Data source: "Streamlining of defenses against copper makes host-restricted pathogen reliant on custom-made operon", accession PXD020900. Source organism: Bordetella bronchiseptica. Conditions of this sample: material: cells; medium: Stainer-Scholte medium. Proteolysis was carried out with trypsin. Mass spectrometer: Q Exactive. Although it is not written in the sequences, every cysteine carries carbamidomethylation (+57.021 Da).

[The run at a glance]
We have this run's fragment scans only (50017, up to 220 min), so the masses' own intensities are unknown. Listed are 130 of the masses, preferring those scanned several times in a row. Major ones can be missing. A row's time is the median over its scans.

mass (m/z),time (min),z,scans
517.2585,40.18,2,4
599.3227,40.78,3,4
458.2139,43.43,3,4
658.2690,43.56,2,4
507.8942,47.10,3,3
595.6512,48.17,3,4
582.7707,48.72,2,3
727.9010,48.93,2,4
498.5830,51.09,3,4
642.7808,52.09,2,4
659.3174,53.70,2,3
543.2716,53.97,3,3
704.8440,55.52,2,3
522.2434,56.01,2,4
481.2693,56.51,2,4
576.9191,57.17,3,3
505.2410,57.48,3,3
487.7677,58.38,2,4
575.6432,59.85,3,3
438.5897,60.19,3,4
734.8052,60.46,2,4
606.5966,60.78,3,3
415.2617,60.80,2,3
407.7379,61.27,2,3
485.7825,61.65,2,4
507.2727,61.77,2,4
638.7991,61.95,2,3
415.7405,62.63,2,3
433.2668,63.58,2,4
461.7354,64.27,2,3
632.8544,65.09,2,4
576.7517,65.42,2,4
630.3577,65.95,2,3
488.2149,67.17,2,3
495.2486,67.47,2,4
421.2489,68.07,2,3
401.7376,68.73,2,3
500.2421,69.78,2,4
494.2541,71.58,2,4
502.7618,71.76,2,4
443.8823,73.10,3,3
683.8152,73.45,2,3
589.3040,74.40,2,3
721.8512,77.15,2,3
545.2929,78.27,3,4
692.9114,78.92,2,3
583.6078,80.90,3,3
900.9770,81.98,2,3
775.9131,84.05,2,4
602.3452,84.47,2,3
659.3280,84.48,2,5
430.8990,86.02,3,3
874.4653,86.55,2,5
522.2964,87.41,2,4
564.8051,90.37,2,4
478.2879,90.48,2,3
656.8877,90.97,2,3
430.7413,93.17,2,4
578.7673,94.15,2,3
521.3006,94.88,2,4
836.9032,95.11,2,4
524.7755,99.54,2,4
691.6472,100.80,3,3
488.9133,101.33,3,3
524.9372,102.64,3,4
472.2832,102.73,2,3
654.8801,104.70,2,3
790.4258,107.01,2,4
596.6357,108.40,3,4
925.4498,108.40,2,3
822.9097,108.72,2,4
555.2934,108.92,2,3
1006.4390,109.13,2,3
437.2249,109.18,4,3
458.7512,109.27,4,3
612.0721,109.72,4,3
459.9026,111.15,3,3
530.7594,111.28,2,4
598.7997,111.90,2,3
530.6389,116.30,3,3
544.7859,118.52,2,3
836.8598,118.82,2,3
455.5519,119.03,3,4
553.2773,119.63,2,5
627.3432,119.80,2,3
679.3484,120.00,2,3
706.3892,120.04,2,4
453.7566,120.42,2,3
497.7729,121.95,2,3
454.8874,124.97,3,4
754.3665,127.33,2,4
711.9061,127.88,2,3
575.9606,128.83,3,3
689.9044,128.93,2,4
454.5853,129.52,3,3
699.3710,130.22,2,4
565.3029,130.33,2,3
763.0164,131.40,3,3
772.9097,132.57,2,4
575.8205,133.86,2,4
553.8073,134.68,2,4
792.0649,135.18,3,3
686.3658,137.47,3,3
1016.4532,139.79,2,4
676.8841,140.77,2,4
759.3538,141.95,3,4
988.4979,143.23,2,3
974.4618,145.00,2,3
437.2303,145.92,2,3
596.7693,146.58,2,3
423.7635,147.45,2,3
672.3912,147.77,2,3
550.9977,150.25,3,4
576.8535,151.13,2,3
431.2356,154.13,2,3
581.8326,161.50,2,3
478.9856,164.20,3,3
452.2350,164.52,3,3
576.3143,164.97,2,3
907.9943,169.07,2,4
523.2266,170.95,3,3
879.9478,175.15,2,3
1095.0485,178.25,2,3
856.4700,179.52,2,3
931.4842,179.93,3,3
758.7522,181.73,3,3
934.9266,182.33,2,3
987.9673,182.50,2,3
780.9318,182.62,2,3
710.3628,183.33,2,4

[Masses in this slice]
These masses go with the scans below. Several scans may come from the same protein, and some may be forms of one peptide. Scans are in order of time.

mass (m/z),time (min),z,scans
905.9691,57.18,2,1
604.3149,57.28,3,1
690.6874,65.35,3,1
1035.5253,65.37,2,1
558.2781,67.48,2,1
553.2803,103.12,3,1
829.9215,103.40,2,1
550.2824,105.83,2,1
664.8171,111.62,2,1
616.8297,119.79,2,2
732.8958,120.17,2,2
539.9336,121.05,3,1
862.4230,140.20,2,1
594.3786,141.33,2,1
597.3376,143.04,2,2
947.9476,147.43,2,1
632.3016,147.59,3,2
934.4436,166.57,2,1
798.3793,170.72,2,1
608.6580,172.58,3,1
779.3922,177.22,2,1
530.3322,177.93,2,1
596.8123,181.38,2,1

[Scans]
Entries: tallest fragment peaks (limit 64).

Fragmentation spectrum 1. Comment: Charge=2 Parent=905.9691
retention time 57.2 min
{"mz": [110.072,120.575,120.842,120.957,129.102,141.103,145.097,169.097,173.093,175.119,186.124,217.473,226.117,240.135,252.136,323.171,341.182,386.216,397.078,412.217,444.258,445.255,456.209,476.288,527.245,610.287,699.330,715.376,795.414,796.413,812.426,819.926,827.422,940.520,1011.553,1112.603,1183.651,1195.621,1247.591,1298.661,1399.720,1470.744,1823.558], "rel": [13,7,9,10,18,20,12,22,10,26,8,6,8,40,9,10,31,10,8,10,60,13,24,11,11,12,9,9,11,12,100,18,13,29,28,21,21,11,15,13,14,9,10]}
What each peak is: {"y1 +R": 175.119, "y4 +PAT": 444.258, "y7 +AAE": 715.376, "y8 +P": 812.426, "y9 +K": 940.520, "y10 +A": 1011.553, "y11 +T": 1112.603, "y12 +A": 1183.651, "y13 +D": 1298.661, "y14 +T": 1399.720, "y15 +A": 1470.744, "y17²⁺ +PA": 819.926, "b2 +AT": 173.093, "b4 +PA": 341.182, "b5 +A": 412.217, "b8 +TDA": 699.330, "y8-NH3": 795.414, "b3-H2O": 252.136, "b4-H2O": 323.171, "b7-H2O": 610.287, "a2": 145.097, "int. PA-CO": 141.103, "int. PA": 169.097, "int. PAA": 240.135, "int. PAATD": 456.209, "int. PAATDA": 527.245}
Proposed peptide: ATPAATDATAKPAAEPATR
Probability: 0.99
From: Exported protein (wbmE, A0A0R4J7M5)

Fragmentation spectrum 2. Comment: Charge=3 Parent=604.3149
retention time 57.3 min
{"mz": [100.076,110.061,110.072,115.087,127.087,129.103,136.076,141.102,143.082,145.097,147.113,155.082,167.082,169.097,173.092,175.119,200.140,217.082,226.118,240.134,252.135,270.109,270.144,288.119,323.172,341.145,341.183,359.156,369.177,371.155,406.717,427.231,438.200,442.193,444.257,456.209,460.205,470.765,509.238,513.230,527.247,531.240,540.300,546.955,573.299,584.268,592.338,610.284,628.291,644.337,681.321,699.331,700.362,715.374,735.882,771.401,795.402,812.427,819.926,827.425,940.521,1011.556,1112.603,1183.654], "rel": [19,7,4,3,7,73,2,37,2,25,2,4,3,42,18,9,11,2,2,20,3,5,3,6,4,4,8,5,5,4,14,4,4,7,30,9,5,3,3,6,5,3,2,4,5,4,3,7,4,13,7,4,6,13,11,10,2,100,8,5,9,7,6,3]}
The same neutral mass as scan 1, in a different charge state and at about the same time. Shared peaks include that scan's y4, y7, y8, y9, y10, y11, y12 and y17²⁺.
What each peak is: {"y1 +R": 175.119, "y4 +PAT": 444.257, "y5 +E": 573.299, "y6 +A": 644.337, "y7 +A": 715.374, "y8 +P": 812.427, "y8²⁺": 406.717, "y9 +K": 940.521, "y9²⁺": 470.765, "y10 +A": 1011.556, "y11 +T": 1112.603, "y12 +A": 1183.654, "y14²⁺ +TD": 700.362, "y15²⁺ +A": 735.882, "y16²⁺ +A": 771.401, "y17²⁺ +P": 819.926, "y17³⁺": 546.955, "b2 +AT": 173.092, "b3 +P": 270.144, "b4 +A": 341.183, "b7 +ATD": 628.291, "b8 +A": 699.331, "y4-NH3": 427.231, "y8-NH3": 795.402, "b2-H2O": 155.082, "b3-H2O": 252.135, "b4-H2O": 323.172, "b7-H2O": 610.284, "b8-H2O": 681.321, "a2": 145.097, "int. AA-CO": 115.087, "int. PA-CO": 141.102, "int. AA": 143.082, "int. PA": 169.097, "int. AK": 200.140, "int. TD": 217.082, "int. PAA": 240.134, "int. ATD-H2O": 270.109, "int. ATD": 288.119, "int. AATD": 359.156, "int. PAAE": 369.177, "int. PAATD": 456.209, "int. PAATDA": 527.247}
Proposed peptide: ATPAATDATAKPAAEPATR
Probability: 0.98
From: Exported protein (wbmE, A0A0R4J7M5)

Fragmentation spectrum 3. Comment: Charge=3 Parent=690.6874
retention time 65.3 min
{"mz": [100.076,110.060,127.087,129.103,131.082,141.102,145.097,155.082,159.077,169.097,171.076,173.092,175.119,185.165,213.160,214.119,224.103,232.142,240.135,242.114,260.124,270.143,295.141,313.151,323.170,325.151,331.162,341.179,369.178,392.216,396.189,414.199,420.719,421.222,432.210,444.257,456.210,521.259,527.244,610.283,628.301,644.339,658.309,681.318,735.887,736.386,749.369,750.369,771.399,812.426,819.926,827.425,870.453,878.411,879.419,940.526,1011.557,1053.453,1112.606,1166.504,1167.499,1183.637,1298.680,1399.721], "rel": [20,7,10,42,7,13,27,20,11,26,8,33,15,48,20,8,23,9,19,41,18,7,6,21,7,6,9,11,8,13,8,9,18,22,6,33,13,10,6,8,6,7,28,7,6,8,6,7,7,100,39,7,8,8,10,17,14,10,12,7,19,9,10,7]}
Compared with scan 1, the neutral mass is about 259.12 Da heavier. Shared peaks include that scan's y8, y9, y10, y11, y12, y13, y14 and y17²⁺.
What each peak is: {"y1 +R": 175.119, "y4 +PAT": 444.257, "y6 +AE": 644.339, "y8 +PA": 812.426, "y9 +K": 940.526, "y10 +A": 1011.557, "y11 +T": 1112.606, "y12 +A": 1183.637, "y13 +D": 1298.680, "y14 +T": 1399.721, "y15²⁺ +A": 735.887, "y16²⁺ +A": 771.399, "y17²⁺ +P": 819.926, "y18²⁺ +T": 870.453, "b2 +AT": 173.092, "b3 +S": 260.124, "b4 +A": 331.162, "b5 +T": 432.210, "y4-NH3²⁺": 214.119, "b2-H2O": 155.082, "b3-H2O": 242.114, "b4-H2O": 313.151, "b5-H2O": 414.199, "a2": 145.097, "int. SA-CO": 131.082, "int. PA-CO": 141.102, "int. SA": 159.077, "int. PA": 169.097, "int. PAA": 240.135, "int. ATP": 270.143, "int. ATPA": 341.179, "int. PAAE": 369.178, "int. PAATD": 456.210, "int. PAATDA": 527.244, "y15²⁺ M+1": 736.386}
Proposed peptide: ATSATPAATDATAKPAAEPATR
Probability: 0.99
From: Exported protein (wbmE, A0A0R4J7M5)

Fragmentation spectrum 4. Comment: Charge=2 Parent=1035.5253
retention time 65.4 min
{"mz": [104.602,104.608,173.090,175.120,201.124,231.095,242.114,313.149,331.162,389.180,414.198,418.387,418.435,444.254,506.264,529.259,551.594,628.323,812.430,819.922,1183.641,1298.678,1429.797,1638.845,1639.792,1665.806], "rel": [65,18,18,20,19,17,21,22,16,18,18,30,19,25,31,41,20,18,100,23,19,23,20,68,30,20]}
The same neutral mass as scan 3, at another charge and at about the same time. Recurring here: that scan's b2, b4, y1, y4, y8, y12, y13 and y17²⁺.
What each peak is: {"y1 +R": 175.120, "y4 +PAT": 444.254, "y8": 812.430, "y12": 1183.641, "y13 +D": 1298.678, "y17": 1638.845, "y17²⁺": 819.922, "b2 +AT": 173.090, "b4 +SA": 331.162, "b6 +TP": 529.259, "b3-H2O": 242.114, "b4-H2O": 313.149, "b5-H2O": 414.198}
Proposed peptide: ATSATPAATDATAKPAAEPATR
Probability: 0.90
From: Exported protein (wbmE, A0A0R4J7M5)

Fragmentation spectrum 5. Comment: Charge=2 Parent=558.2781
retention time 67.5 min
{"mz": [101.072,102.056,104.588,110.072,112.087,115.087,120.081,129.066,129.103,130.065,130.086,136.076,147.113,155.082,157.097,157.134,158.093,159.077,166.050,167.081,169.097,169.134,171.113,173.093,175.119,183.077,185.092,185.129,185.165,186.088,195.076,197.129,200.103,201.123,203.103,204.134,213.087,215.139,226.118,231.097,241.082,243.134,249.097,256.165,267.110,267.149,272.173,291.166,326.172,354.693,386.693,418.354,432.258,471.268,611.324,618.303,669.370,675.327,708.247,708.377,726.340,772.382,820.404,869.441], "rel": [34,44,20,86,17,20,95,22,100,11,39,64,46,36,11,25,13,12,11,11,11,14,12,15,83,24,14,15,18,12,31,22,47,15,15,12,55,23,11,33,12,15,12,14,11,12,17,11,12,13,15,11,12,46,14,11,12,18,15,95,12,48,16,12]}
What each peak is: {"y1 +R": 175.119, "y4 +PQA": 471.268, "y5 +M(+15.99)": 618.303, "y6 +G": 675.327, "y7 +P": 772.382, "y7²⁺": 386.693, "b2 +ET": 231.097, "y1-NH3": 158.093, "y6-CH4SO": 611.324, "y7-CH4SO": 708.377, "y7-CH4SO²⁺": 354.693, "b2-H2O": 213.087, "b3-H2O": 326.172, "a1": 102.056, "a2": 203.103, "immonium Q": 101.072, "immonium R-NH3": 112.087}
Proposed peptide: ETLPGM(+15.99)PQAR
Probability: 0.99
From: ferredoxin--NADP(+) reductase (L490_3561, A0ABR4RK72)

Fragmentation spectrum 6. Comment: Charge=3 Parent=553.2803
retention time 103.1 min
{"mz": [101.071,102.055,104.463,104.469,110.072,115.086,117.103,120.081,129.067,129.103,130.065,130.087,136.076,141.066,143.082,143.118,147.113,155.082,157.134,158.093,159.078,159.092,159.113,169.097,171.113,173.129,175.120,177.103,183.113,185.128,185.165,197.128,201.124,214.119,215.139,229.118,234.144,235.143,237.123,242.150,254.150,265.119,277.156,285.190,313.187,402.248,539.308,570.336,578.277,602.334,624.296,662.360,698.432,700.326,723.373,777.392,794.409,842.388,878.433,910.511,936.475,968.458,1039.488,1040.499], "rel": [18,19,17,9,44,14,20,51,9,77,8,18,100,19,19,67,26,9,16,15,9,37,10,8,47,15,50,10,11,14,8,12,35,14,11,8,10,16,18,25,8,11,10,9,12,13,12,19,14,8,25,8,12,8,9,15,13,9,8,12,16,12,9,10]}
What each peak is: {"y1 +R": 175.120, "y4 +GVA": 402.248, "y5 +H": 539.308, "y9": 968.458, "y10 +A": 1039.488, "b2 +AG": 129.067, "b3 +L": 242.150, "y1-NH3": 158.093, "a2": 101.071, "immonium E": 102.055, "immonium H": 110.072, "immonium Y": 136.076, "y10 M+1": 1040.499}
Proposed peptide: AGLTYLAANDEHGVAR
Probability: 0.90
From: Alanine racemase, N-terminal domain protein (L490_4784, A0ABR4RFT9)

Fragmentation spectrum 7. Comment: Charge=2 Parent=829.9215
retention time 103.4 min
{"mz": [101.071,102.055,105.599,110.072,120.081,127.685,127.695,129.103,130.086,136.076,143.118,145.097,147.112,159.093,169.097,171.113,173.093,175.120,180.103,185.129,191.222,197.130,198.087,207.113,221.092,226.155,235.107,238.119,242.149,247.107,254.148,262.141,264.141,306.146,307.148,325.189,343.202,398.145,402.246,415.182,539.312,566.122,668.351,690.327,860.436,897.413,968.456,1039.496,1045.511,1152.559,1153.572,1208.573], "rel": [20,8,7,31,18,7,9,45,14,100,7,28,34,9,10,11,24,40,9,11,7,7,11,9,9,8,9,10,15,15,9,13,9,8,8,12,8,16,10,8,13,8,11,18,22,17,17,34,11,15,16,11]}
What each peak is: {"y1 +R": 175.120, "y4 +GVA": 402.246, "y5 +H": 539.312, "y6 +E": 668.351, "y8 +ND": 897.413, "y9 +A": 968.456, "y10 +A": 1039.496, "y11 +L": 1152.559, "b3 +AGL": 242.149, "b4 +T": 343.202, "b4-H2O": 325.189, "a2": 101.071, "int. GL-CO": 143.118, "int. GL": 171.113, "int. LA": 185.129, "immonium E": 102.055, "immonium H": 110.072, "immonium Y": 136.076, "y11 M+1": 1153.572}
Proposed peptide: AGLTYLAANDEHGVAR isolated at M+1
Probability: 0.99
From: Alanine racemase, N-terminal domain protein (L490_4784, A0ABR4RFT9)

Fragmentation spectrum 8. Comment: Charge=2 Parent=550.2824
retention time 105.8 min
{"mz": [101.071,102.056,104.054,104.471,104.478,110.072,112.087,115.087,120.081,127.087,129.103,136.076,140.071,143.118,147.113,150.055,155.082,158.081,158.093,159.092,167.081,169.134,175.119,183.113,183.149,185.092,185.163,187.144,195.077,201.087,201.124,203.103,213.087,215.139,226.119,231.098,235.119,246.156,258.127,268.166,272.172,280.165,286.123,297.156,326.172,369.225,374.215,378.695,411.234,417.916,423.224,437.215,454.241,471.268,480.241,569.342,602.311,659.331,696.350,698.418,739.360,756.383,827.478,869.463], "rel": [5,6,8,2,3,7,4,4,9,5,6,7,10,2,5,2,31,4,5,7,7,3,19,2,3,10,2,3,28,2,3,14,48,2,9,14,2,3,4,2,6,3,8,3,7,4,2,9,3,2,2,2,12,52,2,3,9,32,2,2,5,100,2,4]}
Against scan 5, the neutral mass is about 15.99 Da lighter. Shared peaks include scan 5's b2, y1 and y4. Moved by the same mass, divided by the ion's charge: that scan's y5 to 602.311, y6 to 659.331, y7 to 756.383, y7²⁺ to 378.695.
What each peak is: {"y1 +R": 175.119, "y2 +A": 246.156, "y3 +Q": 374.215, "y4 +P": 471.268, "y5 +M": 602.311, "y6 +G": 659.331, "y7 +P": 756.383, "y7²⁺": 378.695, "y8 +L": 869.463, "b2 +ET": 231.098, "y1-NH3": 158.093, "y4-NH3": 454.241, "y7-NH3": 739.360, "b2-H2O": 213.087, "b3-H2O": 326.172, "b4-H2O": 423.224, "b5-H2O": 480.241, "a1": 102.056, "a2": 203.103, "int. PG-CO": 127.087, "int. PG": 155.082, "int. TL-CO": 187.144, "int. TL": 215.139, "int. PQ": 226.119, "int. LPG": 268.166, "int. PGM": 286.123, "int. PQA": 297.156, "immonium Q": 101.071, "immonium M": 104.054, "immonium R-NH3": 112.087}
Proposed peptide: ETLPGMPQAR
Probability: 0.99
From: ferredoxin--NADP(+) reductase (L490_3561, A0ABR4RK72)

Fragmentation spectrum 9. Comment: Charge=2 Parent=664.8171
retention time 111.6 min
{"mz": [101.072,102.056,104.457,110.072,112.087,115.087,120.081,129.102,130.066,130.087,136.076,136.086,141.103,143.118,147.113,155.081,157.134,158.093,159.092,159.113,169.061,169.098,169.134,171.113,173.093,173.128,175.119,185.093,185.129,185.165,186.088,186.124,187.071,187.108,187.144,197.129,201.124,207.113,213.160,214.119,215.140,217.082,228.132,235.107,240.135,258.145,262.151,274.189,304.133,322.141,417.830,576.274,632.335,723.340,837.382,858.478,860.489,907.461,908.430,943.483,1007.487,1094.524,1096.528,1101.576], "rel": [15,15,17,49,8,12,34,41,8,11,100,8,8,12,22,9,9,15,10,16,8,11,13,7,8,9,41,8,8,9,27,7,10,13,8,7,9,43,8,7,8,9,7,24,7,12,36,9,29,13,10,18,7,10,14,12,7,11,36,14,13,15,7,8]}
What each peak is: {"y1 +R": 175.119, "y2 +S": 262.151, "y5 +AQD": 576.274, "y6 +F": 723.340, "y7 +N": 837.382, "y8 +A": 908.430, "y9 +V": 1007.487, "y10 +S": 1094.524, "b2 +AY": 235.107, "b3 +S": 322.141, "y1-NH3": 158.093, "b3-H2O": 304.133, "a2": 207.113, "int. VA-CO": 143.118, "int. SV-CO": 159.113, "int. SV-H2O": 169.098, "int. VA": 171.113, "int. AN": 186.088, "int. SV": 187.108, "int. SVA-H2O": 240.135, "int. SVA": 258.145, "immonium Q": 101.072, "immonium R-NH3": 112.087, "immonium F": 120.081, "immonium Y": 136.076}
Proposed peptide: AYSVANFAQDSR
Probability: 0.99
From: Oxidoreductase (BB0522, A0A0H3LHD9)

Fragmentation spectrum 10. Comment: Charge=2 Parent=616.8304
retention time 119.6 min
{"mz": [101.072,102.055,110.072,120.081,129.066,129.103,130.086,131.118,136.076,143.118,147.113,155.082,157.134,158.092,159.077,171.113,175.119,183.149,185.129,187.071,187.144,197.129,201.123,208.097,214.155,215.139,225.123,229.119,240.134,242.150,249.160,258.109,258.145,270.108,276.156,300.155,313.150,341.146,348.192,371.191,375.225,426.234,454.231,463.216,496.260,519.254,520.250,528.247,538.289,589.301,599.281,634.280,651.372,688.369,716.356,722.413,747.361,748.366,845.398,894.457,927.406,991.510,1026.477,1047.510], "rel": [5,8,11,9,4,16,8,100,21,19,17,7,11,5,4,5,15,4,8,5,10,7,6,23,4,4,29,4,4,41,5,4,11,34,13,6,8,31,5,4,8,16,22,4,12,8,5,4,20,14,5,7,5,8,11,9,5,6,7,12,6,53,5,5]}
What each peak is: {"y1 +K": 147.113, "y2 +E": 276.156, "y3 +V": 375.225, "y4 +Y": 538.289, "y5 +L": 651.372, "y6 +A": 722.413, "y8 +GD": 894.457, "y9 +P": 991.510, "y9²⁺": 496.260, "b2 +LQ": 242.150, "y1-H2O": 129.103, "y1-NH3": 130.086, "y2-H2O": 258.145, "b2-NH3": 225.123, "a2": 214.155, "int. PGD": 270.108, "int. DAL": 300.155, "int. PGDA": 341.146, "int. ALY": 348.192, "int. PGDAL": 454.231, "int. DALY": 463.216, "immonium Q": 101.072, "immonium E": 102.055, "immonium Y": 136.076}
Proposed peptide: LQPGDALYVEK
Probability: 0.99
From: ferredoxin--NADP(+) reductase (L490_3561, A0ABR4RK72)

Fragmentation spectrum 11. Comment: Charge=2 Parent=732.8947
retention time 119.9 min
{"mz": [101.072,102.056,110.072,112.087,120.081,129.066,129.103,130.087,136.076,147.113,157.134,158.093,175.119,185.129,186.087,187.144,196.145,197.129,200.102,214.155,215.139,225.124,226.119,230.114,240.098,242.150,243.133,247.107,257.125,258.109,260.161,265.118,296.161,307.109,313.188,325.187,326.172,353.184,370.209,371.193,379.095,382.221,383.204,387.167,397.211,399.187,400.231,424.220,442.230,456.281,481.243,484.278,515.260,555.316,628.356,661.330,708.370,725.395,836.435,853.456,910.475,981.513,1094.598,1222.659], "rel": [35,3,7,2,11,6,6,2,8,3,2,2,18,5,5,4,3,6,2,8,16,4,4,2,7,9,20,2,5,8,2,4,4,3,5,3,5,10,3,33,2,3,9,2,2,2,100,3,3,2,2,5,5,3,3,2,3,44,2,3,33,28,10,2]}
What each peak is: {"y1 +R": 175.119, "y3 +PQ": 400.231, "y4 +D": 515.260, "y6 +PL": 725.395, "y7 +Q": 853.456, "y8 +G": 910.475, "y9 +A": 981.513, "y10 +L": 1094.598, "y11 +Q": 1222.659, "b2 +LE": 243.133, "b3 +Q": 371.193, "b4 +L": 484.278, "b5 +A": 555.316, "y1-NH3": 158.093, "y3-H2O": 382.221, "y3-NH3": 383.204, "y6-NH3": 708.370, "y7-NH3": 836.435, "b2-H2O": 225.124, "b3-H2O": 353.184, "a2": 215.139, "a4": 456.281, "int. AG": 129.066, "int. LA-CO": 157.134, "int. LA": 185.129, "int. GQ": 186.087, "int. QL-CO": 214.155, "int. QP": 226.119, "int. EQ-CO": 230.114, "int. EQ-H2O": 240.098, "int. QL": 242.150, "int. AGQ": 257.125, "int. EQ": 258.109, "int. QLA": 313.188, "int. PLD": 326.172, "int. QLAG": 370.209, "int. EQLA": 442.230, "immonium Q": 101.072, "immonium E": 102.056, "immonium R-NH3": 112.087}
Proposed peptide: LEQLAGQPLDPQR
Probability: 0.99
From: ferredoxin--NADP(+) reductase (L490_3561, A0ABR4RK72)

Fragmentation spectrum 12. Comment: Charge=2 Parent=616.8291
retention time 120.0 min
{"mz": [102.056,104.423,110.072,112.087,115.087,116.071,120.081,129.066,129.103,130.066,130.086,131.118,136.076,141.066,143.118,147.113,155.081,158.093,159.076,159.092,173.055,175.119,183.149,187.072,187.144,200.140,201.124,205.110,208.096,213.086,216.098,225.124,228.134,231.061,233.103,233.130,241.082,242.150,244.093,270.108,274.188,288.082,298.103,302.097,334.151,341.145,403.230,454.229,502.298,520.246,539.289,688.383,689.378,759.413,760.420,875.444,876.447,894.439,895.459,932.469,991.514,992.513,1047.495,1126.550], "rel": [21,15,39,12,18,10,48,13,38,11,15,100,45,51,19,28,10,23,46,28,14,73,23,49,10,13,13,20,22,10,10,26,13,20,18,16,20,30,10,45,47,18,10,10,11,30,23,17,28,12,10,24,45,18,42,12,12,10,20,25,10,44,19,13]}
Same precursor as scan 10 and at about the same time. The peaks in common include that scan's b2, y1, y8 and y9.
What each peak is: {"y1 +K": 147.113, "y8": 894.439, "y9 +P": 991.514, "b2 +LQ": 242.150, "y1-H2O": 129.103, "y1-NH3": 130.086, "y8-H2O": 876.447, "b2-NH3": 225.124, "immonium E": 102.056, "immonium Y": 136.076}
Proposed peptide: LQPGDALYVEK
Probability: 0.90
From: ferredoxin--NADP(+) reductase (L490_3561, A0ABR4RK72)

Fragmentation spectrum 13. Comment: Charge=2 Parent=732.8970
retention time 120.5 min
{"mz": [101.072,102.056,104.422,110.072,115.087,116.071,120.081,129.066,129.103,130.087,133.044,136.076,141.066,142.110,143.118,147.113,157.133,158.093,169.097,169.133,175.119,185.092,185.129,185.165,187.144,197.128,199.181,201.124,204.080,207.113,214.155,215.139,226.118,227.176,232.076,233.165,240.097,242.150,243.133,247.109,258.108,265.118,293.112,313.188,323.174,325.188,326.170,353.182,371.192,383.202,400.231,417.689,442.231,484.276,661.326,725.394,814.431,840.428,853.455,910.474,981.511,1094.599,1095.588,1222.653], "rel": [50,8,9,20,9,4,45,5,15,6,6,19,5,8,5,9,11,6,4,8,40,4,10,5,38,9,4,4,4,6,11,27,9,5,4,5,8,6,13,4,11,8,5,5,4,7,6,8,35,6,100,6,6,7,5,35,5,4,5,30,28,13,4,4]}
Same precursor as scan 11. Shared peaks include that scan's y1, y3, y6, y7, y8, y9, y10 and y11.
What each peak is: {"y1 +R": 175.119, "y3 +PQ": 400.231, "y6 +PLD": 725.394, "y7 +Q": 853.455, "y8 +G": 910.474, "y9 +A": 981.511, "y10 +L": 1094.599, "y11 +Q": 1222.653, "b2 +LE": 243.133, "b3 +Q": 371.192, "b4 +L": 484.276, "y1-NH3": 158.093, "y3-NH3": 383.202, "b3-H2O": 353.182, "a2": 215.139, "int. AG": 129.066, "int. LA-CO": 157.133, "int. LA": 185.129, "int. QL-CO": 214.155, "int. QP": 226.118, "int. EQ-H2O": 240.097, "int. QL": 242.150, "int. EQ": 258.108, "int. QLA": 313.188, "int. PLD": 326.170, "int. EQLA": 442.231, "immonium Q": 101.072, "immonium E": 102.056}
Proposed peptide: LEQLAGQPLDPQR
Probability: 0.99
From: ferredoxin--NADP(+) reductase (L490_3561, A0ABR4RK72)

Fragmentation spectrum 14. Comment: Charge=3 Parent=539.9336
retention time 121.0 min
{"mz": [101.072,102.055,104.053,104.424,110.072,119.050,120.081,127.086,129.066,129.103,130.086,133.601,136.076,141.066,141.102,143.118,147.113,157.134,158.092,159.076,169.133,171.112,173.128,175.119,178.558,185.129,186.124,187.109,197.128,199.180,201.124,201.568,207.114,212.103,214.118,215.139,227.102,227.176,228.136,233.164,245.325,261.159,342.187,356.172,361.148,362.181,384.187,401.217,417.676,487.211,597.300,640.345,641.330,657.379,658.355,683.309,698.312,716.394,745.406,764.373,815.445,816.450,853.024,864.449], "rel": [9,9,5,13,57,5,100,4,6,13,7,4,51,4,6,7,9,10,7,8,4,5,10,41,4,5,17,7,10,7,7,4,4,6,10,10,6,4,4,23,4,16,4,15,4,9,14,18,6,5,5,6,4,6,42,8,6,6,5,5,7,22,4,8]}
What each peak is: {"y1 +R": 175.119, "y3 +PE": 401.217, "y6 +GTV": 658.355, "b3 +FAH": 356.172, "b4 +M": 487.211, "b6 +PN": 698.312, "y1-NH3": 158.092, "y3-NH3": 384.187, "y6-H2O": 640.345, "y6-NH3": 641.330, "int. GT-H2O": 141.066, "int. GT": 159.076, "int. VP-CO": 169.133, "int. TV-CO": 173.128, "int. VP": 197.128, "int. TV": 201.124, "int. PN": 212.103, "int. PE": 227.102, "immonium E": 102.055, "immonium M": 104.053, "immonium H": 110.072, "immonium F": 120.081, "immonium Y": 136.076}
Proposed peptide: FAHMPNYVGTVPER
Probability: 0.90
From: Exported protein (wbmE, A0A0R4J7M5)

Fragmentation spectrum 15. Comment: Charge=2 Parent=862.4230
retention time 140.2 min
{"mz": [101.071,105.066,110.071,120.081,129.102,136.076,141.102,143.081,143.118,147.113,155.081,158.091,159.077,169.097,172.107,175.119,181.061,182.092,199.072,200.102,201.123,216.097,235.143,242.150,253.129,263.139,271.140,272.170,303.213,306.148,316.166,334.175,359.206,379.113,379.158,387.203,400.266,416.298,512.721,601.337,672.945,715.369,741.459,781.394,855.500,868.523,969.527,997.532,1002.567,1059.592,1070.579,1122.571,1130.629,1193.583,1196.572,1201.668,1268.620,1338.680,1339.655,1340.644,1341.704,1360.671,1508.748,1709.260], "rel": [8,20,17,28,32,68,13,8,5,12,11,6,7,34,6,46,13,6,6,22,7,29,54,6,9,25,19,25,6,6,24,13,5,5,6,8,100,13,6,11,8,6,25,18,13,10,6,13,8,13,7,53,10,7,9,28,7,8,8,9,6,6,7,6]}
What each peak is: {"y1 +K": 147.113, "y2 +R": 303.213, "y3 +P": 400.266, "y6 +EAD": 715.369, "y9 +PYF": 1122.571, "y10 +A": 1193.583, "y11 +F": 1340.644, "y13 +PA": 1508.748, "b2 +SQ": 216.097, "y1-H2O": 129.102, "b2-NH3": 199.072, "int. PAF": 316.166, "int. PAFA": 387.203, "immonium Q": 101.071, "immonium F": 120.081, "immonium Y": 136.076}
Proposed peptide: SQPAFAPYFEADPRK
Probability: 0.99
From: ferredoxin--NADP(+) reductase (L490_3561, A0ABR4RK72)

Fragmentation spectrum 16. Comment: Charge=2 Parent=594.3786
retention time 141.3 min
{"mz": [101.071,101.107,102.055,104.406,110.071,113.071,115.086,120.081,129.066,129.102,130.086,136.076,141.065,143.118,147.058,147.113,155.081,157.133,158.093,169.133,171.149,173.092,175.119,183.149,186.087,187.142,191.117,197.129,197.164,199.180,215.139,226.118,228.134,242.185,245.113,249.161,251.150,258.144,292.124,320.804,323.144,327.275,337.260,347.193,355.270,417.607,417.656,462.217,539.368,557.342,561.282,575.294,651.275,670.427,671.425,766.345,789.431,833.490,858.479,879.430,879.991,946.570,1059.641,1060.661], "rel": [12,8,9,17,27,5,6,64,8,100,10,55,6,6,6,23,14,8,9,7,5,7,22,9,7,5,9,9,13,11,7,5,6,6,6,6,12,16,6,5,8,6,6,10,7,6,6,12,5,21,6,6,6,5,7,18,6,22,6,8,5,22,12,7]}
What each peak is: {"y1 +R": 175.119, "y5": 557.342, "y6 +L": 670.427, "y7 +Y": 833.490, "y8 +I": 946.570, "y9 +L": 1059.641, "b2 +KL": 242.185, "b3 +I": 355.270, "y1-NH3": 158.093, "b3-H2O": 337.260, "a1": 101.107, "a3": 327.275, "immonium Y": 136.076}
Proposed peptide: KLIYLPIATR
Probability: 0.99
From: ferredoxin--NADP(+) reductase (L490_3561, A0ABR4RK72)

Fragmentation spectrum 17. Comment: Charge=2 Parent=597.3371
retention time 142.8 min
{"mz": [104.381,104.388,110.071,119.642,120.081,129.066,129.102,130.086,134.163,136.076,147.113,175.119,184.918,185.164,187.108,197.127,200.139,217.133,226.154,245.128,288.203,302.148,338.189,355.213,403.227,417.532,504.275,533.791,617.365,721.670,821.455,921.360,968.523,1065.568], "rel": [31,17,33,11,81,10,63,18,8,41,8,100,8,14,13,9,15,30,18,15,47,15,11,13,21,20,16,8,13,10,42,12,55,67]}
What each peak is: {"y1 +R": 175.119, "y3 +ID": 403.227, "y4 +T": 504.275, "y5 +L": 617.365, "y7 +GF": 821.455, "y8 +F": 968.523, "y9 +P": 1065.568, "b2 +KP": 226.154, "b3-H2O": 355.213, "int. PF-CO": 217.133, "int. PF": 245.128, "int. PFG": 302.148, "immonium F": 120.081}
Proposed peptide: KPFGFLTIDR
Probability: 0.99
From: ferredoxin--NADP(+) reductase (L490_3561, A0ABR4RK72)

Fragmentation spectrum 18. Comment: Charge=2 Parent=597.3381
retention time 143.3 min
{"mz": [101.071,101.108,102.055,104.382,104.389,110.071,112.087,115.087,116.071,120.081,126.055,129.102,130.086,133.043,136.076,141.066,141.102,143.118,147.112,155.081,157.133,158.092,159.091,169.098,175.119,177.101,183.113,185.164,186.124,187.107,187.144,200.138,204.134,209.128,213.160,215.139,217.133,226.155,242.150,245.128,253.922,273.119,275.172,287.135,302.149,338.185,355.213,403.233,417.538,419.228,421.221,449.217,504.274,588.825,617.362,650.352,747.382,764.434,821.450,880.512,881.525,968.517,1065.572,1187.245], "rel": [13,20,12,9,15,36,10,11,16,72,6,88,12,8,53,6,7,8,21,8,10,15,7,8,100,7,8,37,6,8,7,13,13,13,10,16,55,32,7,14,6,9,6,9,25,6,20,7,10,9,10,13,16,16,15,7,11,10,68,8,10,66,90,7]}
Same precursor as scan 17. Shared peaks include that scan's b2, y1, y3, y4, y5, y7, y8 and y9.
What each peak is: {"y1 +R": 175.119, "y3 +ID": 403.233, "y4 +T": 504.274, "y5 +L": 617.362, "y6 +F": 764.434, "y7 +G": 821.450, "y8 +F": 968.517, "y9 +P": 1065.572, "b2 +KP": 226.155, "y1-NH3": 158.092, "y2-NH3": 273.119, "b2-NH3": 209.128, "b3-H2O": 355.213, "a1": 101.108, "precursor-NH3²⁺": 588.825, "int. LT-CO": 187.144, "int. LT": 215.139, "int. PF-CO": 217.133, "int. PF": 245.128, "int. PFG": 302.149, "int. GFLT": 419.228, "int. PFGF": 449.217, "immonium R-NH3": 112.087, "immonium F": 120.081}
Proposed peptide: KPFGFLTIDR
Probability: 0.99
From: ferredoxin--NADP(+) reductase (L490_3561, A0ABR4RK72)

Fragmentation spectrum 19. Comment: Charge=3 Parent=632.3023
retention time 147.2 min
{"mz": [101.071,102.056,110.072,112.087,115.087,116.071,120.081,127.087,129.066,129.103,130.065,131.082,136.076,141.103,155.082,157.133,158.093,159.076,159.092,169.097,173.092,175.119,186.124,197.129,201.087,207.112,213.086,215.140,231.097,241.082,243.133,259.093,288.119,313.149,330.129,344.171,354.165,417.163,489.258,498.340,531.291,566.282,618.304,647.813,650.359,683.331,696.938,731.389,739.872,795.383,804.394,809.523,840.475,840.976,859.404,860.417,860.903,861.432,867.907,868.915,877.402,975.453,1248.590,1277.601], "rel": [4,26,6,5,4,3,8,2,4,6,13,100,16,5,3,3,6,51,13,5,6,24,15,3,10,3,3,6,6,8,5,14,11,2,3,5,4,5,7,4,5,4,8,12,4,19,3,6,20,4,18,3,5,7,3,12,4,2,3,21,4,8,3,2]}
What each peak is: {"y1 +R": 175.119, "y3 +QW": 489.258, "y4 +E": 618.304, "y5 +I": 731.389, "y7 +DE": 975.453, "y8²⁺ +R": 566.282, "y9²⁺ +Y": 647.813, "y10²⁺ +A": 683.331, "y11²⁺ +L": 739.872, "y12²⁺ +E": 804.394, "y13²⁺ +E": 868.915, "b2 +SA": 159.076, "b3 +E": 288.119, "b4 +E": 417.163, "b11": 1277.601, "y1-NH3": 158.093, "y2-NH3": 344.171, "y12-H2O²⁺": 795.383, "a2": 131.082, "int. AE-CO": 173.092, "int. AE": 201.087, "int. EL-CO": 215.140, "int. EE-CO": 231.097, "int. EE-H2O": 241.082, "int. EL": 243.133, "int. EE": 259.093, "int. AEE": 330.129, "immonium Q": 101.071, "immonium E": 102.056, "immonium R-NH3": 112.087, "immonium Y": 136.076, "immonium W": 159.092}
Proposed peptide: SAEELAYRDEIEQWR
Probability: 0.99
From: ferredoxin--NADP(+) reductase (L490_3561, A0ABR4RK72)

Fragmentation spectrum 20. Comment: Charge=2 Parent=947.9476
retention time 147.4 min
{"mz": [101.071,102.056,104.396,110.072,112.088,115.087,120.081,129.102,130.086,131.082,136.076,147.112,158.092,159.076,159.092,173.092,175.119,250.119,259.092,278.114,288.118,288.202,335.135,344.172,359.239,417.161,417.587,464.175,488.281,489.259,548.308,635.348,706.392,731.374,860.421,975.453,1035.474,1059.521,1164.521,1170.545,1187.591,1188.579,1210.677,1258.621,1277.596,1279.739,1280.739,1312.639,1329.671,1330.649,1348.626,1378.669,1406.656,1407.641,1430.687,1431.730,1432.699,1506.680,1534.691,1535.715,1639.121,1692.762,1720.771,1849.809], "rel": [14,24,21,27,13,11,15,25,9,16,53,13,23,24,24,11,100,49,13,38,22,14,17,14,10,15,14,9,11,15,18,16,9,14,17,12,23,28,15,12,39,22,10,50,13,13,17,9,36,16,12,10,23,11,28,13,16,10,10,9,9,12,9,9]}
The same neutral mass as scan 19, at another charge and at about the same time. Recurring here: that scan's b2, b3, b4, b11, y1, y3, y5 and y7.
What each peak is: {"y1 +R": 175.119, "y3 +QW": 489.259, "y5 +IE": 731.374, "y6 +E": 860.421, "y7 +D": 975.453, "b2 +SA": 159.076, "b3 +E": 288.118, "b4 +E": 417.161, "b9": 1035.474, "b10 +E": 1164.521, "b11 +I": 1277.596, "b12 +E": 1406.656, "b13 +Q": 1534.691, "b14 +W": 1720.771, "y1-NH3": 158.092, "y2-NH3": 344.172, "y10-NH3": 1348.626, "a2": 131.082, "immonium Q": 101.071, "immonium E": 102.056, "immonium R-NH3": 112.088, "immonium Y": 136.076, "immonium W": 159.092}
Proposed peptide: SAEELAYRDEIEQWR
Probability: 0.99
From: ferredoxin--NADP(+) reductase (L490_3561, A0ABR4RK72)

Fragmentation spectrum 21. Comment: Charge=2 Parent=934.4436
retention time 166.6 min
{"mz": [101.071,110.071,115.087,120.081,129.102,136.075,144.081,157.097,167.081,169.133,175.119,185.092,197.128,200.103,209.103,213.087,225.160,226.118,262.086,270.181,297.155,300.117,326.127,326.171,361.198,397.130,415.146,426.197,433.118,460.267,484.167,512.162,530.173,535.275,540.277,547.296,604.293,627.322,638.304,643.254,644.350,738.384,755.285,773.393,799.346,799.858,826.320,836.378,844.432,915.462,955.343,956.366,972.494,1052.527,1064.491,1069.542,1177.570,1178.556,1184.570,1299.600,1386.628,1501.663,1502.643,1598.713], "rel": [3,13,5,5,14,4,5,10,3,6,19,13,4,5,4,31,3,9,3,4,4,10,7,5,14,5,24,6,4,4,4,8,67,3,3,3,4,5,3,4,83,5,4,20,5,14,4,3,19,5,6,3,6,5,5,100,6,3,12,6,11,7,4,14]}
What each peak is: {"y1 +R": 175.119, "y2 +W": 361.198, "y3 +V": 460.267, "y4 +S": 547.296, "y5 +P": 644.350, "y6 +E": 773.393, "y7 +A": 844.432, "y8 +Q": 972.494, "y9 +P": 1069.542, "y9²⁺": 535.275, "y10 +D": 1184.570, "y11 +D": 1299.600, "y12 +S": 1386.628, "y13 +D": 1501.663, "y14 +P": 1598.713, "y14²⁺": 799.858, "b2 +VG": 157.097, "b3 +L": 270.181, "b8": 799.346, "y5-NH3": 627.322, "a2": 129.102, "int. PS-H2O": 167.081, "int. PS": 185.092, "int. QA": 200.103, "int. PD": 213.087, "int. PQ": 226.118, "int. PQA": 297.155, "int. PDS": 300.117, "int. LPD": 326.171, "int. PDSD": 415.146, "int. PQAE": 426.197, "int. DSDD": 433.118, "int. PDSDD": 530.173, "immonium Q": 101.071}
Proposed peptide: VGLPDSDDPQAEPSVWR
Probability: 0.99
From: ferredoxin--NADP(+) reductase (L490_3561, A0ABR4RK72)
Further peaks fit a co-eluting peptide: MGHAGALISGGADTADAKLEVMEACGIR, 3+, precursor 934.45. Ions: b3 326.127, b7 638.304, y7 836.378, y9 1064.491, y10 1177.570

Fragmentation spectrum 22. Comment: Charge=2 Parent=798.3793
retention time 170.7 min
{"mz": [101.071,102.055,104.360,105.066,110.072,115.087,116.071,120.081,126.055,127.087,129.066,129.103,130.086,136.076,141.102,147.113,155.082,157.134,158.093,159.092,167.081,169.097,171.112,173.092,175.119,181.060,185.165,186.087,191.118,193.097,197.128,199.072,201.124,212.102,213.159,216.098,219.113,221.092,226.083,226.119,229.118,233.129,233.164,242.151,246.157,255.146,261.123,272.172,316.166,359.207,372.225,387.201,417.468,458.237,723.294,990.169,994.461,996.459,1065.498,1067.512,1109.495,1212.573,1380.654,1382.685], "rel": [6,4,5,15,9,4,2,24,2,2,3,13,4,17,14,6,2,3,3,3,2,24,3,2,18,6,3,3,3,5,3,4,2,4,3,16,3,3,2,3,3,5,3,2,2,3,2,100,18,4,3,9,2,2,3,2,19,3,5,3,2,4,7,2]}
Relative to scan 15, the neutral mass is about 128.09 Da lighter. The peaks in common include that scan's b2. Moved by the same mass: that scan's y2 to 175.119 (y1 here), y3 to 272.172 (y2 here), y9 to 994.461 (y8 here), y10 to 1065.498 (y9 here), y11 to 1212.573 (y10 here).
What each peak is: {"y1 +R": 175.119, "y2 +P": 272.172, "y3 +D": 387.201, "y4 +A": 458.237, "y8": 994.461, "y9 +A": 1065.498, "y10 +F": 1212.573, "y12 +PA": 1380.654, "b2 +SQ": 216.098, "y1-NH3": 158.093, "y2-NH3": 255.146, "b2-NH3": 199.072, "int. PA-CO": 141.102, "int. PA": 169.097, "int. AF-CO": 191.118, "int. AF": 219.113, "int. QP": 226.119, "int. PY-CO": 233.129, "int. PY": 261.123, "int. PAF": 316.166, "int. PYFEAD": 723.294, "immonium Q": 101.071, "immonium E": 102.055, "immonium F": 120.081, "immonium Y": 136.076}
Proposed peptide: SQPAFAPYFEADPR
Probability: 0.99
From: ferredoxin--NADP(+) reductase (L490_3561, A0ABR4RK72)

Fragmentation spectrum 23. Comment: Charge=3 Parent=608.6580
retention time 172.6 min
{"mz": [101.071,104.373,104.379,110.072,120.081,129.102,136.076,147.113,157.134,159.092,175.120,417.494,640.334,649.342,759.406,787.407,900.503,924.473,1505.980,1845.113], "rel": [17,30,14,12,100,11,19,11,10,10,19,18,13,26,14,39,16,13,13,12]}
What each peak is: {"y1 +R": 175.120, "y6": 649.342, "y8 +FQ": 924.473, "b6": 640.334, "b7 +F": 787.407, "b8 +L": 900.503, "immonium Q": 101.071, "immonium F": 120.081}
Proposed peptide: VTRDPAFLFQAGQFAR
Probability: 0.90
From: ferredoxin--NADP(+) reductase (L490_3561, A0ABR4RK72)

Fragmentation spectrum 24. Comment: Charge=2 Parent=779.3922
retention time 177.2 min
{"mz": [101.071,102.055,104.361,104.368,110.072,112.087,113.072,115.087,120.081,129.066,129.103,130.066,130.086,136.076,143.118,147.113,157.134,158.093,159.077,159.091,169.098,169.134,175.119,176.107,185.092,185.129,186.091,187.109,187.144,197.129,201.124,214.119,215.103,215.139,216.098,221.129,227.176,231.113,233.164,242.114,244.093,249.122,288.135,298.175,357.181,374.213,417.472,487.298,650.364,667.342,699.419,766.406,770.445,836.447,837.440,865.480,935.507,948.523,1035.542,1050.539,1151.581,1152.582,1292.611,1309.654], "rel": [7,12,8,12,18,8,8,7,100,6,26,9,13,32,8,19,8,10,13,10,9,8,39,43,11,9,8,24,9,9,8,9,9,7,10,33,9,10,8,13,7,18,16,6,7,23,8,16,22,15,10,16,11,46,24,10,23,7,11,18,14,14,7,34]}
What each peak is: {"y1 +R": 175.119, "y3 +AQ": 374.213, "y4 +I": 487.298, "y5 +Y": 650.364, "y6 +W": 836.447, "y7 +V": 935.507, "y8 +D": 1050.539, "y9 +T": 1151.581, "y11 +GT": 1309.654, "b2 +FT": 249.122, "y1-NH3": 158.093, "y3-NH3": 357.181, "y11-NH3": 1292.611, "b2-H2O": 231.113, "b3-H2O": 288.135, "a2": 221.129, "int. IA-CO": 157.134, "int. TG": 159.077, "int. IA": 185.129, "int. DV-CO": 187.109, "int. DV": 215.103, "immonium Q": 101.071, "immonium R-NH3": 112.087, "immonium F": 120.081, "immonium Y": 136.076, "immonium W": 159.091, "y9 M+1": 1152.582}
Proposed peptide: FTGTTDVWYIAQR
Probability: 0.99
From: Exported protein (wbmE, A0A0R4J7M5)

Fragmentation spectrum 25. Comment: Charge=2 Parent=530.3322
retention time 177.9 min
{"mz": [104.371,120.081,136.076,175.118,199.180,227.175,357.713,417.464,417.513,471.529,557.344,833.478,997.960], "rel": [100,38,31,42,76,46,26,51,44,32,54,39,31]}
Against scan 16, this peptide measures about 128.09 Da lighter. Recurring here: that scan's y1, y5 and y7. Shifted by that mass: scan 16's b3 to 227.175 (b2 here).
What each peak is: {"y1 +R": 175.118, "y5": 557.344, "y7 +YL": 833.478, "b2 +LI": 227.175, "a2": 199.180, "immonium Y": 136.076}
Proposed peptide: LIYLPIATR
Probability: 0.90
From: ferredoxin--NADP(+) reductase (L490_3561, A0ABR4RK72)

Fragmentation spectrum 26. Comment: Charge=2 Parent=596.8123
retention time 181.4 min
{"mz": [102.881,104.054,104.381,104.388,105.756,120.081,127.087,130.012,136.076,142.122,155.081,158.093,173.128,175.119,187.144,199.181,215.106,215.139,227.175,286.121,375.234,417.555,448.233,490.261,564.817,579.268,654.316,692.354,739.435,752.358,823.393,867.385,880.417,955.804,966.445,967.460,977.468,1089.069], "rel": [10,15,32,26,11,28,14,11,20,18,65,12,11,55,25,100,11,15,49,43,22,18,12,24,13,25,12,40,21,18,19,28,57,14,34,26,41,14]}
What each peak is: {"y1 +R": 175.119, "y3 +SI": 375.234, "y4 +D": 490.261, "y6 +FD": 752.358, "y7 +D": 867.385, "y8 +V": 966.445, "b2 +LL": 227.175, "y1-NH3": 158.093, "a2": 199.181, "immonium F": 120.081}
Proposed peptide: LLVDFDDSIR
Probability: 0.99
From: Oxidoreductase (BB0522, A0A0H3LHD9)
Further peaks fit a co-eluting peptide: ITPGMLMAAMR, 2+, precursor 596.31. Ions: b2 215.139, y4 448.233, y6 692.354, y7 823.393, y8 880.417, y9 977.468

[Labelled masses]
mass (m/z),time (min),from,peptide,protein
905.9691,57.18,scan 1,ATPAATDATAKPAAEPATR,wbmE
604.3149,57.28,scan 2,ATPAATDATAKPAAEPATR,wbmE
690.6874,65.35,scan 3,ATSATPAATDATAKPAAEPATR,wbmE
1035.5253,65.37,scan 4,ATSATPAATDATAKPAAEPATR,wbmE
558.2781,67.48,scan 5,ETLPGM(+15.99)PQAR,ferredoxin--NADP(+) reductase (A0ABR4RK72)
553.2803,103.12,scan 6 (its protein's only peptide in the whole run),AGLTYLAANDEHGVAR,"Alanine racemase, N-terminal domain protein (A0ABR4RFT9) (rests on one peptide)"
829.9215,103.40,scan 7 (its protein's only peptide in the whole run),AGLTYLAANDEHGVAR isolated at M+1,"Alanine racemase, N-terminal domain protein (A0ABR4RFT9) (rests on one peptide)"
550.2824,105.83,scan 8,ETLPGMPQAR,ferredoxin--NADP(+) reductase (A0ABR4RK72)
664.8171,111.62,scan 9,AYSVANFAQDSR,Oxidoreductase (A0A0H3LHD9)
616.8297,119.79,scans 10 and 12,LQPGDALYVEK,ferredoxin--NADP(+) reductase (A0ABR4RK72)
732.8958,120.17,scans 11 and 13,LEQLAGQPLDPQR,ferredoxin--NADP(+) reductase (A0ABR4RK72)
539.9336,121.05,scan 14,FAHMPNYVGTVPER,wbmE
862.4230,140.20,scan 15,SQPAFAPYFEADPRK,ferredoxin--NADP(+) reductase (A0ABR4RK72)
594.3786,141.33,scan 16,KLIYLPIATR,ferredoxin--NADP(+) reductase (A0ABR4RK72)
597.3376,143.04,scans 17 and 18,KPFGFLTIDR,ferredoxin--NADP(+) reductase (A0ABR4RK72)
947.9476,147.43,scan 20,SAEELAYRDEIEQWR,ferredoxin--NADP(+) reductase (A0ABR4RK72)
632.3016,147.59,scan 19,SAEELAYRDEIEQWR,ferredoxin--NADP(+) reductase (A0ABR4RK72)
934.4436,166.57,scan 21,VGLPDSDDPQAEPSVWR,ferredoxin--NADP(+) reductase (A0ABR4RK72)
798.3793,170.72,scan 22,SQPAFAPYFEADPR,ferredoxin--NADP(+) reductase (A0ABR4RK72)
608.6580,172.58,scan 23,VTRDPAFLFQAGQFAR,ferredoxin--NADP(+) reductase (A0ABR4RK72)
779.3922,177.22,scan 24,FTGTTDVWYIAQR,wbmE
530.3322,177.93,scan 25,LIYLPIATR,ferredoxin--NADP(+) reductase (A0ABR4RK72)
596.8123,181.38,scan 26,LLVDFDDSIR,Oxidoreductase (A0A0H3LHD9)

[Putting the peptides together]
- Scans 1, 2, 3, 4, 14 and 24: 4 peptides of Exported protein (wbmE, A0A0R4J7M5). These scans cover residues 28-49, 247-259 and 295-308 of its 393 residues.
- Scans 5, 8, 10, 11, 12, 13, 15, 16, 17, 18, 19, 20, 21, 22, 23 and 25: 11 peptides of ferredoxin--NADP(+) reductase (L490_3561, A0ABR4RK72). These scans cover residues 27-59, 91-111, 154-202 and 212-224 of its 265 residues.
- Scans 9 and 26: 2 peptides of Oxidoreductase (BB0522, A0A0H3LHD9). These scans cover residues 130-139 and 158-169 of its 352 residues.